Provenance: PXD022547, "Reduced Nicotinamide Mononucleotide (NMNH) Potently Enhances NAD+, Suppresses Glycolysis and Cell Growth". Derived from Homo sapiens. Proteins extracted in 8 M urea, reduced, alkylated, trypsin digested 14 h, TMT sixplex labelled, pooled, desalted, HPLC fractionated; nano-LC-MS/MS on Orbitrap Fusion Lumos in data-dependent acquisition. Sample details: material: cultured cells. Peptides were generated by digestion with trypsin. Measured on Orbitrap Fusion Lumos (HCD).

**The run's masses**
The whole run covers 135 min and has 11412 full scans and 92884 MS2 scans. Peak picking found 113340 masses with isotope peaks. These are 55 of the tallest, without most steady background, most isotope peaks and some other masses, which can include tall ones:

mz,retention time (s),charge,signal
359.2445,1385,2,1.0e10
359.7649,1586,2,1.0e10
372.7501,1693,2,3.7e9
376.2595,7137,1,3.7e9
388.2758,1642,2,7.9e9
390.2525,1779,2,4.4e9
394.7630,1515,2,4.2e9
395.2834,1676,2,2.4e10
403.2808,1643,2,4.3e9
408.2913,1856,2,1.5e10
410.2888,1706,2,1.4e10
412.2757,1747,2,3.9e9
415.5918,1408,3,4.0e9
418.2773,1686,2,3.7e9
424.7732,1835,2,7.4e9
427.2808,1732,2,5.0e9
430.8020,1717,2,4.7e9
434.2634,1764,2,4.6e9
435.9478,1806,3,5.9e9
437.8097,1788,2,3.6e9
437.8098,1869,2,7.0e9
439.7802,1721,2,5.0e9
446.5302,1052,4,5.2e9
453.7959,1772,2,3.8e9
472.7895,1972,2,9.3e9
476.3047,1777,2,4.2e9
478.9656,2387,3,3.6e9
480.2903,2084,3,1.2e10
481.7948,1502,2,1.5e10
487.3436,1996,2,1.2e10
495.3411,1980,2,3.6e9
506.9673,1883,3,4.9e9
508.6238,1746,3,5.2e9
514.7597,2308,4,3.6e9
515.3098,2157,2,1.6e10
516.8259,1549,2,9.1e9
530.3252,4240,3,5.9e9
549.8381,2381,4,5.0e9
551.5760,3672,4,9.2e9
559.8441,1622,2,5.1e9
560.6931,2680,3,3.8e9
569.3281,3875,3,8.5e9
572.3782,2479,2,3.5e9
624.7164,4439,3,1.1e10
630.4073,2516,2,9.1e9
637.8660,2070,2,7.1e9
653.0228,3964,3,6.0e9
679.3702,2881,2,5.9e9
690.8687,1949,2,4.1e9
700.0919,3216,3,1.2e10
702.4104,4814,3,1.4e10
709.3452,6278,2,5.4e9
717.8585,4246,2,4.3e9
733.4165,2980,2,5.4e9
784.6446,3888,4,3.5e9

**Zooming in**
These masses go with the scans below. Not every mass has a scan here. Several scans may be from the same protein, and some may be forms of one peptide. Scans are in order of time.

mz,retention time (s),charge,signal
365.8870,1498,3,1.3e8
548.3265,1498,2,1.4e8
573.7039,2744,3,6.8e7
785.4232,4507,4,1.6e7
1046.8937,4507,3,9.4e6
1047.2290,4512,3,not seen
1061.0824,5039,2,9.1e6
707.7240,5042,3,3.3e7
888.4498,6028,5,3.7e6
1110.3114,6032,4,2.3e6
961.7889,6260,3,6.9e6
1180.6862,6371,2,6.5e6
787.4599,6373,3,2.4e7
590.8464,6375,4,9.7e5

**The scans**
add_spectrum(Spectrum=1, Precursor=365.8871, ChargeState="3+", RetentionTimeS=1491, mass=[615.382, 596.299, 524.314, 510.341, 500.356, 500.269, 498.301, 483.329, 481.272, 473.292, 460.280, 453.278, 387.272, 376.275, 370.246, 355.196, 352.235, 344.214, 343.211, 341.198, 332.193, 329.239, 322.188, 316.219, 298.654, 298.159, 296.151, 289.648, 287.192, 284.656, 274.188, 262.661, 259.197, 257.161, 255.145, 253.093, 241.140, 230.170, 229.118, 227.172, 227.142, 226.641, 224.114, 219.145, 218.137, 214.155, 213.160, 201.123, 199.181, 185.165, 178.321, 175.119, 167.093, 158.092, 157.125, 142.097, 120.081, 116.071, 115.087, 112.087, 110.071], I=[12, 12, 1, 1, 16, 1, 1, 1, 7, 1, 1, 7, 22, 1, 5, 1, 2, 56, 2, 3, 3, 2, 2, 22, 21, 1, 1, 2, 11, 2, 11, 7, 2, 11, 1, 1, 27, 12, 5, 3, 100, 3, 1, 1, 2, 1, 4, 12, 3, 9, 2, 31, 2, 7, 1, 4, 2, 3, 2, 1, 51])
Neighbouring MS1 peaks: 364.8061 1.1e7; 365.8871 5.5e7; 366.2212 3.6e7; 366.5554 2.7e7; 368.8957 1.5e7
Best match: (tmt)-GGHDILVR (prob. 0.99)
From: Coatomer subunit gamma-1 (COPG1, Q9Y678)
Fragment matches: {"110.071": "Imm-H", "112.087": "Imm-R-NH3", "158.092": "y1-NH3", "175.119": "y1", "185.165": "LV-CO internal", "201.123": "DI-CO internal", "213.160": "LV internal", "229.118": "DI internal", "230.170": "intact tag", "241.140": "b3++", "253.093": "HD internal", "257.161": "y2-NH3", "259.197": "a1", "274.188": "y2", "287.192": "b1", "289.648": "b4-H2O++", "298.654": "b4++", "316.219": "a2", "344.214": "b2", "355.196": "b5++", "370.246": "y3-NH3", "387.272": "y3", "453.278": "a3", "481.272": "b3", "483.329": "y4-NH3", "500.356": "y4", "596.299": "b4", "615.382": "y5"}

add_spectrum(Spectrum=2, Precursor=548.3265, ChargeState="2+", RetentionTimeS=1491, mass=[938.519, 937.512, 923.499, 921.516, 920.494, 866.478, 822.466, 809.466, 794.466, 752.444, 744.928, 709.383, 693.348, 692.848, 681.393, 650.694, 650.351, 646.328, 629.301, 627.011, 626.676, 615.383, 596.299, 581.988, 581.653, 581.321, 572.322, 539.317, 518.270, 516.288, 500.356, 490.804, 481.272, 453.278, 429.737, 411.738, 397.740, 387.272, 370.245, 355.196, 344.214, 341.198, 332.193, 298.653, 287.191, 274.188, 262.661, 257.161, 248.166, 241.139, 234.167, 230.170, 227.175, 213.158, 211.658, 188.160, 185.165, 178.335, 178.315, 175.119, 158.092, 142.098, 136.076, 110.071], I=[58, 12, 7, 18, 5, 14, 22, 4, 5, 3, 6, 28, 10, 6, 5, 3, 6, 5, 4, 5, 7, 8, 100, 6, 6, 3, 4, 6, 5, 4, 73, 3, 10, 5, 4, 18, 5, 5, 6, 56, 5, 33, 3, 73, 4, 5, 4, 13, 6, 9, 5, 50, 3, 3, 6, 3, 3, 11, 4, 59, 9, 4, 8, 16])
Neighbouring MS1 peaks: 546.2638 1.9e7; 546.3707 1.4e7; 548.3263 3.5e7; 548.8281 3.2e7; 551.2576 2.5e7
The same neutral mass as scan 1, in a different charge state and at about the same time. Recurring here: that scan's b4, b4++, b5++, y1, y2, y3, y4 and y5.
Best match: (tmt)-GGHDILVR (prob. 0.99)
From: Coatomer subunit gamma-1 (COPG1, Q9Y678)
Fragment matches: {"110.071": "Imm-H", "158.092": "y1-NH3", "175.119": "y1", "185.165": "LV-CO internal", "213.158": "LV internal", "227.175": "IL internal", "230.170": "intact tag", "257.161": "y2-NH3", "274.188": "y2", "287.191": "b1", "298.653": "b4++", "344.214": "b2", "355.196": "b5++", "370.245": "y3-NH3", "387.272": "y3", "411.738": "b6++", "453.278": "a3", "481.272": "b3", "500.356": "y4", "539.317": "precursor-H2O++", "596.299": "b4", "615.383": "y5", "681.393": "a5", "709.383": "b5", "752.444": "y6", "809.466": "y7", "822.466": "b6"}

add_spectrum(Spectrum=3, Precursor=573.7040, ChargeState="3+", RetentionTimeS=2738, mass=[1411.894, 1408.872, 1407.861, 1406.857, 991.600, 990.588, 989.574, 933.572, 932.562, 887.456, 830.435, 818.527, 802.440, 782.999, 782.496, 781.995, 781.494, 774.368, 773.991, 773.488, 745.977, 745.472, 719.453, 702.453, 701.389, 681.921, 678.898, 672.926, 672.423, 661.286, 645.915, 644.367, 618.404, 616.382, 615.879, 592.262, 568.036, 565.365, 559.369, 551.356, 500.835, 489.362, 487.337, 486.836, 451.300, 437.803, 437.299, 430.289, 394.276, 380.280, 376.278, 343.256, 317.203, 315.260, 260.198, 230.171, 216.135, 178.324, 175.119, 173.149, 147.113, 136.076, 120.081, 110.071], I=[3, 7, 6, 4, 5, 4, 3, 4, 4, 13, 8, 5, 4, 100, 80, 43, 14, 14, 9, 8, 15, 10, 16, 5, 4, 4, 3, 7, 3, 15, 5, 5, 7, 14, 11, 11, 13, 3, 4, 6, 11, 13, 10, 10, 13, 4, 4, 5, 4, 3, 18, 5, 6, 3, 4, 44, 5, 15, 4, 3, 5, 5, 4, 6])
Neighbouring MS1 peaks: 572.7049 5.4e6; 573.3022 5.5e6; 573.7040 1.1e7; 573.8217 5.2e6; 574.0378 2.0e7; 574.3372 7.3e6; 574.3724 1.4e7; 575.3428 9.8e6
Best match: (tmt)-SIK(tmt)NVTELK(tmt) (prob. 0.99)
From: Replication termination factor 2 (RTF2, Q9BY42)
Fragment matches: {"230.171": "intact tag", "317.203": "b1", "376.278": "y1", "394.276": "b3++", "430.289": "b2", "451.300": "b4++", "489.362": "y2", "500.835": "b5++", "551.356": "b6++", "568.036": "precursor-NH3+++", "615.879": "b7++", "616.382": "b7++ 13C", "618.404": "y3", "672.423": "b8++", "719.453": "y4", "818.527": "y5", "932.562": "y6", "933.572": "y6 13C"}

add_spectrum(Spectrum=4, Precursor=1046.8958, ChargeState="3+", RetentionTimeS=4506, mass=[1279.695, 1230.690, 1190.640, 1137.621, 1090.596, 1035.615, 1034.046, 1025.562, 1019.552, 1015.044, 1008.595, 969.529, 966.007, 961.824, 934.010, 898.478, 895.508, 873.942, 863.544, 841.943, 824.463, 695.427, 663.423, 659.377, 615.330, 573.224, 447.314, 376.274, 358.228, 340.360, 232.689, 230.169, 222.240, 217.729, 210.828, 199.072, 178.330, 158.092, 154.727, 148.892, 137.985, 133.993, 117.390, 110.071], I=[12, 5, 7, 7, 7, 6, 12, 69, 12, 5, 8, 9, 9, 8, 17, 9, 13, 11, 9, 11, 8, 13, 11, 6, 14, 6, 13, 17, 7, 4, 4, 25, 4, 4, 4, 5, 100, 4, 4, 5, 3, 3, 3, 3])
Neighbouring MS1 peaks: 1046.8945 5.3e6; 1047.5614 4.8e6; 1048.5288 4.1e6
Best match: (tmt)-QAADQM(ox)K(tmt)NQEQLAAELAEFTAK(tmt) (prob. 0.99)
From: Radixin (RDX, P35241)
Fragment matches: {"230.169": "intact tag", "358.228": "b1", "376.274": "y1", "447.314": "y2", "615.330": "b4", "695.427": "y4", "824.463": "y5", "873.942": "b11++", "895.508": "y6", "966.007": "b13++", "1008.595": "y7", "1025.562": "precursor-CH4SO+++", "1137.621": "y8", "1190.640": "y9-H2O", "1279.695": "y10"}

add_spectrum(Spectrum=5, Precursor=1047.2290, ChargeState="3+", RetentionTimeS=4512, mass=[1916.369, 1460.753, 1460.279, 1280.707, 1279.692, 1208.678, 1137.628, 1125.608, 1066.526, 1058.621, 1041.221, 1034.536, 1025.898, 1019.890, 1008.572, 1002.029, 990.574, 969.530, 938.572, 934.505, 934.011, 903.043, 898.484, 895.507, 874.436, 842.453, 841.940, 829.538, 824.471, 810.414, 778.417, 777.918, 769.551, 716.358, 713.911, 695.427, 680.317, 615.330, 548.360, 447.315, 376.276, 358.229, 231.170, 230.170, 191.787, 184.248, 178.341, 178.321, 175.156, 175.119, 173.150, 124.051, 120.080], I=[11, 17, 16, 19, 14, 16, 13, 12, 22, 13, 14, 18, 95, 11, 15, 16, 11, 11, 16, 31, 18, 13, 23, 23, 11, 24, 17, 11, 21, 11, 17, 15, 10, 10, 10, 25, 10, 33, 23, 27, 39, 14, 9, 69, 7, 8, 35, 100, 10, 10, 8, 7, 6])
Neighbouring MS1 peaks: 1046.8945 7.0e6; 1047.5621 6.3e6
Best match: (tmt)-QAADQM(ox)K(tmt)N(deam)QEQLAAELAEFTAK(tmt) (prob. 0.35) or (tmt)-QAADQM(ox)K(tmt)NQEQLAAELAEFTAK(tmt) via the M+1 peak (prob. 0.35) or (tmt)-QAADQM(ox)K(tmt)NQ(deam)EQLAAELAEFTAK(tmt) (prob. 0.10) or (tmt)-QAADQ(deam)M(ox)K(tmt)NQEQLAAELAEFTAK(tmt) (prob. 0.05)
Deamidation and a 13C precursor both add about 1 Da.
From: Radixin (RDX, P35241)
Fragment matches (top candidate): {"120.080": "Imm-F", "230.170": "intact tag", "358.229": "b1", "376.276": "y1", "447.315": "y2", "548.360": "y3", "615.330": "b4", "695.427": "y4", "810.414": "b10++", "824.471": "y5", "874.436": "b11++", "895.507": "y6", "990.574": "y7-H2O", "1002.029": "b14++", "1041.221": "precursor-H2O+++", "1066.526": "b15++", "1125.608": "y16++", "1137.628": "y8", "1208.678": "y9", "1279.692": "y10", "1280.707": "y10 13C"}

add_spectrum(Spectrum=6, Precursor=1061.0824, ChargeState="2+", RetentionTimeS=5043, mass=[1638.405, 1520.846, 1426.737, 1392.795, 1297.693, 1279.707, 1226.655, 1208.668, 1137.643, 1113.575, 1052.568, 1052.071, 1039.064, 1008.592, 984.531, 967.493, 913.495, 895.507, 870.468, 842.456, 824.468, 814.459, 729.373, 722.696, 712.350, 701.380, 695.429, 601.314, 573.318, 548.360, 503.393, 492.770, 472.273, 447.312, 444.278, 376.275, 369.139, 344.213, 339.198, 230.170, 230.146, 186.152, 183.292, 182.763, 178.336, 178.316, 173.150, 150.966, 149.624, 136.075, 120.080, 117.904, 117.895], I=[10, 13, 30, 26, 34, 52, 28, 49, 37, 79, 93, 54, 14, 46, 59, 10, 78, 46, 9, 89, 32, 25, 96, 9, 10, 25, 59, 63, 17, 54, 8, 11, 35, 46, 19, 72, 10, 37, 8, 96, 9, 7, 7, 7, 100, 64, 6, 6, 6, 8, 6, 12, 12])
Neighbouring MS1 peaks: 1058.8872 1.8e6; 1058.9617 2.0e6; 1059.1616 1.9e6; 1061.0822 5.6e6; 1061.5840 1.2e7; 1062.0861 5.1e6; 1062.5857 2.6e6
Relative to scan 4, the neutral mass is about 1017.52 Da lighter. Recurring here: scan 4's y1, y2, y4, y5, y6, y7, y8 and y10.
Best match: (tmt)-NQEQLAAELAEFTAK(tmt) (prob. 0.99)
From: Radixin (RDX, P35241)
Fragment matches: {"120.080": "Imm-F", "230.170": "intact tag", "344.213": "b1", "376.275": "y1", "444.278": "a2", "447.312": "y2", "472.273": "b2", "548.360": "y3", "573.318": "a3", "601.314": "b3", "695.429": "y4", "701.380": "a4", "712.350": "b4-NH3", "729.373": "b4", "814.459": "a5", "824.468": "y5", "842.456": "b5", "895.507": "y6", "913.495": "b6", "984.531": "b7", "1008.592": "y7", "1052.071": "precursor-H2O++", "1052.568": "precursor-NH3++", "1113.575": "b8", "1137.643": "y8", "1208.668": "y9", "1226.655": "b9", "1279.707": "y10", "1297.693": "b10", "1392.795": "y11", "1426.737": "b11", "1520.846": "y12"}

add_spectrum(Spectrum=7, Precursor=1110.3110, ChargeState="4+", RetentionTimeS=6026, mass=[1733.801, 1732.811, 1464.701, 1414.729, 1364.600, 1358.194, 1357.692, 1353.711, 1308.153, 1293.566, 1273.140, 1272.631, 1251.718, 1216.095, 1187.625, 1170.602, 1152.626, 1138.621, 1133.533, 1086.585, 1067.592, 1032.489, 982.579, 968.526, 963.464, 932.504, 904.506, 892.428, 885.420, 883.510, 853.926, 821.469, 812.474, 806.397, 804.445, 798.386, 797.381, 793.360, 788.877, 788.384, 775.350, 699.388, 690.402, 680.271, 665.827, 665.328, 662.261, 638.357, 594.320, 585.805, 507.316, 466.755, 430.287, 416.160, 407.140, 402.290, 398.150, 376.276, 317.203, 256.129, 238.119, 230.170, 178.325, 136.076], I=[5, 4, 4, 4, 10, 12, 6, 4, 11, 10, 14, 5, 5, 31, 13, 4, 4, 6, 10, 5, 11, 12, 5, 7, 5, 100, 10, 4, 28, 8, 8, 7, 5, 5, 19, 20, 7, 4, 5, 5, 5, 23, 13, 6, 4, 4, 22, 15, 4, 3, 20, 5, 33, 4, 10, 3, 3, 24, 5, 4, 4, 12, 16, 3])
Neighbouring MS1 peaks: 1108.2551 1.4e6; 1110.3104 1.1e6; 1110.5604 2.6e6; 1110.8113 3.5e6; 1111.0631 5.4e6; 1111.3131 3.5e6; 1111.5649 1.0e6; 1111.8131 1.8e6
Best match: (tmt)-SLPYNQPGTC(cam)YTLVALPK(tmt)EDPTAVAC(cam)TFSC(cam)MMK(tmt) (prob. 0.99)
From: Coatomer subunit gamma-1 (COPG1, Q9Y678)
Fragment matches: {"136.076": "Imm-Y", "230.170": "intact tag", "238.119": "PGT-H2O internal", "256.129": "PGT internal", "317.203": "b1", "376.276": "y1", "402.290": "a2", "416.160": "PGTC(cam) internal", "430.287": "b2", "507.316": "y2", "638.357": "y3", "680.271": "PGTC(cam)YT internal", "690.402": "b4", "699.388": "PK(tmt)ED internal", "798.386": "y4", "804.445": "b5", "885.420": "y5", "904.506": "a6", "932.504": "b6", "1032.489": "y6", "1086.585": "b8", "1133.533": "y7", "1170.602": "b9-NH3", "1187.625": "b9", "1216.095": "y17++", "1272.631": "y18++", "1273.140": "y18++ 13C", "1293.566": "y8", "1308.153": "y19++", "1353.711": "b20++", "1357.692": "y20++", "1358.194": "y20++ 13C", "1364.600": "y9", "1732.811": "y13", "1733.801": "y13 13C"}

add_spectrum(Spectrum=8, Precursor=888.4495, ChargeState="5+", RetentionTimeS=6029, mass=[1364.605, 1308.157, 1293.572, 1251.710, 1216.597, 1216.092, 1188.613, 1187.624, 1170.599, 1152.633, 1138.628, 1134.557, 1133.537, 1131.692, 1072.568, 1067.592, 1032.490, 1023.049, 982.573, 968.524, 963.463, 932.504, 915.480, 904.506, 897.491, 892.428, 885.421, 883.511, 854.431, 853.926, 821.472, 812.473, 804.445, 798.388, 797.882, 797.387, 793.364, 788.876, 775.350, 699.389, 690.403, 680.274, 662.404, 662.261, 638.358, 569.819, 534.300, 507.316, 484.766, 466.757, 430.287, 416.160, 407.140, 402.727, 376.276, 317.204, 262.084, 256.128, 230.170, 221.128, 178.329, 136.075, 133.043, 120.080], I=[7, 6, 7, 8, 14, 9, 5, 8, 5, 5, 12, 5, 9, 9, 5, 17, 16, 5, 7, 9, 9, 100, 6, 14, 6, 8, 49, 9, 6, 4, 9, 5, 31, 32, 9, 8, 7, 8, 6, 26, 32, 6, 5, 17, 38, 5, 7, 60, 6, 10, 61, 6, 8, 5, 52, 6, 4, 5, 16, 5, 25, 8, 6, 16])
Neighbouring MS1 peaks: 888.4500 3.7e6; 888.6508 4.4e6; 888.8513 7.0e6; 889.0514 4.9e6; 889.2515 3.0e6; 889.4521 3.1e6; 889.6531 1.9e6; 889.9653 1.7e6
The same neutral mass as scan 7, at another charge and at about the same time. Shared peaks include that scan's y4, y5, y6, y7, y8, y9, y17++ and y19++.
Best match: (tmt)-SLPYNQPGTC(cam)YTLVALPK(tmt)EDPTAVAC(cam)TFSC(cam)MMK(tmt) (prob. 0.99)
From: Coatomer subunit gamma-1 (COPG1, Q9Y678)
Fragment matches: {"120.080": "Imm-F", "133.043": "Imm-C(cam)", "136.075": "Imm-Y", "230.170": "intact tag", "256.128": "PGT internal", "262.084": "TC(cam) internal", "317.204": "b1", "376.276": "y1", "416.160": "PGTC(cam) internal", "430.287": "b2", "507.316": "y2", "638.358": "y3", "662.404": "a4", "680.274": "PGTC(cam)YT internal", "690.403": "b4", "699.389": "PK(tmt)ED internal", "798.388": "y4", "804.445": "b5", "885.421": "y5", "897.491": "PK(tmt)EDPT internal", "904.506": "a6", "915.480": "b6-NH3", "932.504": "b6", "1032.490": "y6", "1133.537": "y7", "1170.599": "b9-NH3", "1187.624": "b9", "1216.092": "y17++", "1216.597": "y17++ 13C", "1293.572": "y8", "1308.157": "y19++", "1364.605": "y9"}

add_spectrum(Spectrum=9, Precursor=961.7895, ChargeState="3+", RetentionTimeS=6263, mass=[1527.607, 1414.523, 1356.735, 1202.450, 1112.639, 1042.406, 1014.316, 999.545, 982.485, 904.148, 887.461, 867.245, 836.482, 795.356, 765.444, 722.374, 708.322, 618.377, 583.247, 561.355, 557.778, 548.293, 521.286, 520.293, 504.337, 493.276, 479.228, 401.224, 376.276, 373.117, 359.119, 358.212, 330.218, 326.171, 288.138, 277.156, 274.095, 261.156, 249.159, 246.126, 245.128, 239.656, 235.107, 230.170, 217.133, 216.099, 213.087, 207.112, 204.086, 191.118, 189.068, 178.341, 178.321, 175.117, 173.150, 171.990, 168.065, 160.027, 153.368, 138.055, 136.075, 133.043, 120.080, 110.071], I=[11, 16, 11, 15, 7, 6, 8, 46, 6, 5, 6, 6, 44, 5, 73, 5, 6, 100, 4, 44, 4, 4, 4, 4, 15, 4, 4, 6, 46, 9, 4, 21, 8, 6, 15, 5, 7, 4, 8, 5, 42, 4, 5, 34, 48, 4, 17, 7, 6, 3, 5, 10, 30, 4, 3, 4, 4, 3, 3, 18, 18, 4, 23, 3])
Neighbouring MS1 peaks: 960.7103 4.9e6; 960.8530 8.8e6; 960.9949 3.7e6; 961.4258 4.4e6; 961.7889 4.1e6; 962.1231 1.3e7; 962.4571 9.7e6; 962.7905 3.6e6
Best match: MGVLFC(cam)SSC(cam)C(cam)PDLPFIYAFGGQK(tmt) (prob. 0.99)
From: Periodic tryptophan protein 1 homolog (PWP1, Q13610)
Fragment matches: {"120.080": "Imm-F", "133.043": "Imm-C(cam)", "136.075": "Imm-Y", "189.068": "b2", "207.112": "YA-CO internal", "213.087": "PD internal", "217.133": "PF-CO internal", "230.170": "intact tag", "235.107": "YA internal", "245.128": "PF internal", "249.159": "IY-CO internal", "277.156": "IY internal", "288.138": "b3", "326.171": "PDL internal", "358.212": "LPF internal", "373.117": "C(cam)PD internal", "376.276": "y1", "401.224": "b4", "504.337": "y2", "520.293": "a5", "548.293": "b5", "561.355": "y3", "618.377": "y4", "708.322": "b6", "765.444": "y5", "795.356": "b7", "836.482": "y6", "999.545": "y7", "1042.406": "b9", "1112.639": "y8", "1202.450": "b10", "1356.735": "y10", "1414.523": "b12", "1527.607": "b13"}

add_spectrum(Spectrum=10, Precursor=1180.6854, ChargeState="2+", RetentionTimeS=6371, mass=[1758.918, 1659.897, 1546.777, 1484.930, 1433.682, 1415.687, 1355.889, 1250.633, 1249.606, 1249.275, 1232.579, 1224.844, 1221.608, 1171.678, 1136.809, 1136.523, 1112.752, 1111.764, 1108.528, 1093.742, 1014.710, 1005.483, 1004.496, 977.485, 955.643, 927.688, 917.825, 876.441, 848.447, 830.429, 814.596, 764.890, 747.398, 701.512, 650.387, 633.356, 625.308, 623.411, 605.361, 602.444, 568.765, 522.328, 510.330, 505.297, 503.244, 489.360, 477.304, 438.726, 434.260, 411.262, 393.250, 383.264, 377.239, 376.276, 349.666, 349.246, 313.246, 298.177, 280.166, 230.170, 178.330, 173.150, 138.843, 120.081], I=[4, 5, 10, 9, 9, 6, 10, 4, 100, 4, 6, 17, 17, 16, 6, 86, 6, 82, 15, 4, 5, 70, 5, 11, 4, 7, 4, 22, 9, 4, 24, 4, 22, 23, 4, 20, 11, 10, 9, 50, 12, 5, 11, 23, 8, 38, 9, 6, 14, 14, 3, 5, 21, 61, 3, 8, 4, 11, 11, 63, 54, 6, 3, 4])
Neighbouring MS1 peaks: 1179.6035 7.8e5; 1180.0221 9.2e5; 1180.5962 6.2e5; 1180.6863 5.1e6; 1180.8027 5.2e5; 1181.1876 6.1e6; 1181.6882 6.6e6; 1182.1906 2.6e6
Best match: (tmt)-FGAQNEEMLPSILVLLK(tmt) (prob. 0.99)
From: Coatomer subunit gamma-1 (COPG1, Q9Y678)
Fragment matches: {"120.081": "Imm-F", "230.170": "intact tag", "280.166": "LPS-H2O internal", "298.177": "LPS internal", "349.246": "a1", "376.276": "y1", "377.239": "b1", "411.262": "LPSI internal", "434.260": "b2", "477.304": "a3", "489.360": "y2", "505.297": "b3", "510.330": "PSILV internal", "602.444": "y3", "605.361": "a4", "623.411": "PSILVL internal", "633.356": "b4", "701.512": "y4", "747.398": "b5", "814.596": "y5", "848.447": "a6", "876.441": "b6", "927.688": "y6", "977.485": "a7", "1005.483": "b7", "1014.710": "y7", "1108.528": "a8", "1111.764": "y8", "1136.523": "b8", "1171.678": "precursor-H2O++", "1221.608": "a9", "1224.844": "y9", "1232.579": "b9-NH3", "1249.606": "b9", "1355.889": "y10", "1415.687": "b11-H2O", "1433.682": "b11", "1484.930": "y11", "1546.777": "b12", "1758.918": "b14"}

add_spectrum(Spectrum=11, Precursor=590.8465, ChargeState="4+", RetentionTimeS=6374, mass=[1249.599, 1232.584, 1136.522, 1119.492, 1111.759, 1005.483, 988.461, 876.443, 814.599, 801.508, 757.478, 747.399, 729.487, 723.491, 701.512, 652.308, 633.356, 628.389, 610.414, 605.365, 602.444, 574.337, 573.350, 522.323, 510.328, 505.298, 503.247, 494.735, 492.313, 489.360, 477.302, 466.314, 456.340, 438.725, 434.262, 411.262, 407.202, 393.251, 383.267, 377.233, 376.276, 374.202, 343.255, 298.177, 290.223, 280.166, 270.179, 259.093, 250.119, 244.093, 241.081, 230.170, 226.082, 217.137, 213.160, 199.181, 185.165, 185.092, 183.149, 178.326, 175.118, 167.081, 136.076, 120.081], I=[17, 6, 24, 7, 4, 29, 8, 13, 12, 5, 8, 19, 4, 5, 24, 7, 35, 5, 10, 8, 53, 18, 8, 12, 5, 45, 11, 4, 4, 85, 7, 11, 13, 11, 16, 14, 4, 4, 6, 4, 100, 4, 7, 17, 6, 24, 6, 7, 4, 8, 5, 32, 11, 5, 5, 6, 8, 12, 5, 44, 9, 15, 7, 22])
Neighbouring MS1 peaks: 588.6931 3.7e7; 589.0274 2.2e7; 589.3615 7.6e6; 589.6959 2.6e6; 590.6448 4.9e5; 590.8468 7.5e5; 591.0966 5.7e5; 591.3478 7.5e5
Same neutral mass as scan 10, at another charge and at about the same time. Recurring here: scan 10's b8, b9, y1, y2, y3, y4, y5 and y8.
Best match: (tmt)-FGAQNEEMLPSILVLLK(tmt) (prob. 0.99)
From: Coatomer subunit gamma-1 (COPG1, Q9Y678)
Fragment matches: {"120.081": "Imm-F", "167.081": "PS-H2O internal", "185.092": "PS internal", "185.165": "LV-CO internal", "213.160": "LV internal", "226.082": "NE-H2O internal", "230.170": "intact tag", "241.081": "EE-H2O internal", "244.093": "NE internal", "259.093": "EE internal", "280.166": "LPS-H2O internal", "298.177": "LPS internal", "376.276": "y1", "377.233": "b1", "411.262": "LPSI internal", "434.262": "b2", "477.302": "a3", "489.360": "y2", "505.298": "b3", "510.328": "PSILV internal", "602.444": "y3", "605.365": "a4", "633.356": "b4", "701.512": "y4", "747.399": "b5", "814.599": "y5", "876.443": "b6", "988.461": "b7-NH3", "1005.483": "b7", "1111.759": "y8", "1119.492": "b8-NH3", "1136.522": "b8", "1232.584": "b9-NH3", "1249.599": "b9"}

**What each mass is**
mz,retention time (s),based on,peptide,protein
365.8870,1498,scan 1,(tmt)-GGHDILVR,COPG1
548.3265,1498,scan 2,(tmt)-GGHDILVR,COPG1
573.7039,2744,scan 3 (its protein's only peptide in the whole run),(tmt)-SIK(tmt)NVTELK(tmt),RTF2 (rests on one peptide)
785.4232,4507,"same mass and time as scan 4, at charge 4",(tmt)-QAADQM(ox)K(tmt)NQEQLAAELAEFTAK(tmt),RDX
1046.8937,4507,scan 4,(tmt)-QAADQM(ox)K(tmt)NQEQLAAELAEFTAK(tmt),RDX
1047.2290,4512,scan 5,(tmt)-QAADQM(ox)K(tmt)N(deam)QEQLAAELAEFTAK(tmt) (uncertain),RDX
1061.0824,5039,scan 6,(tmt)-NQEQLAAELAEFTAK(tmt),RDX
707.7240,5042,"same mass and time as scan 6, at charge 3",(tmt)-NQEQLAAELAEFTAK(tmt),RDX
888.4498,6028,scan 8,(tmt)-SLPYNQPGTC(cam)YTLVALPK(tmt)EDPTAVAC(cam)TFSC(cam)MMK(tmt),COPG1
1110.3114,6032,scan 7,(tmt)-SLPYNQPGTC(cam)YTLVALPK(tmt)EDPTAVAC(cam)TFSC(cam)MMK(tmt),COPG1
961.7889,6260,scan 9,MGVLFC(cam)SSC(cam)C(cam)PDLPFIYAFGGQK(tmt),PWP1
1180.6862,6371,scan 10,(tmt)-FGAQNEEMLPSILVLLK(tmt),COPG1
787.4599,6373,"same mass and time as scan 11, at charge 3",(tmt)-FGAQNEEMLPSILVLLK(tmt),COPG1
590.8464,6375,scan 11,(tmt)-FGAQNEEMLPSILVLLK(tmt),COPG1

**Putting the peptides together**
- Scans 1, 2, 7, 8, 10 and 11: 3 peptides of Coatomer subunit gamma-1 (COPG1, Q9Y678). These scans cover residues 498-514, 697-729 and 836-843 of its 874 residues.
- Scans 4, 5 and 6: 2 peptides of Radixin (RDX, P35241). These scans cover residues 406-427 of its 583 residues.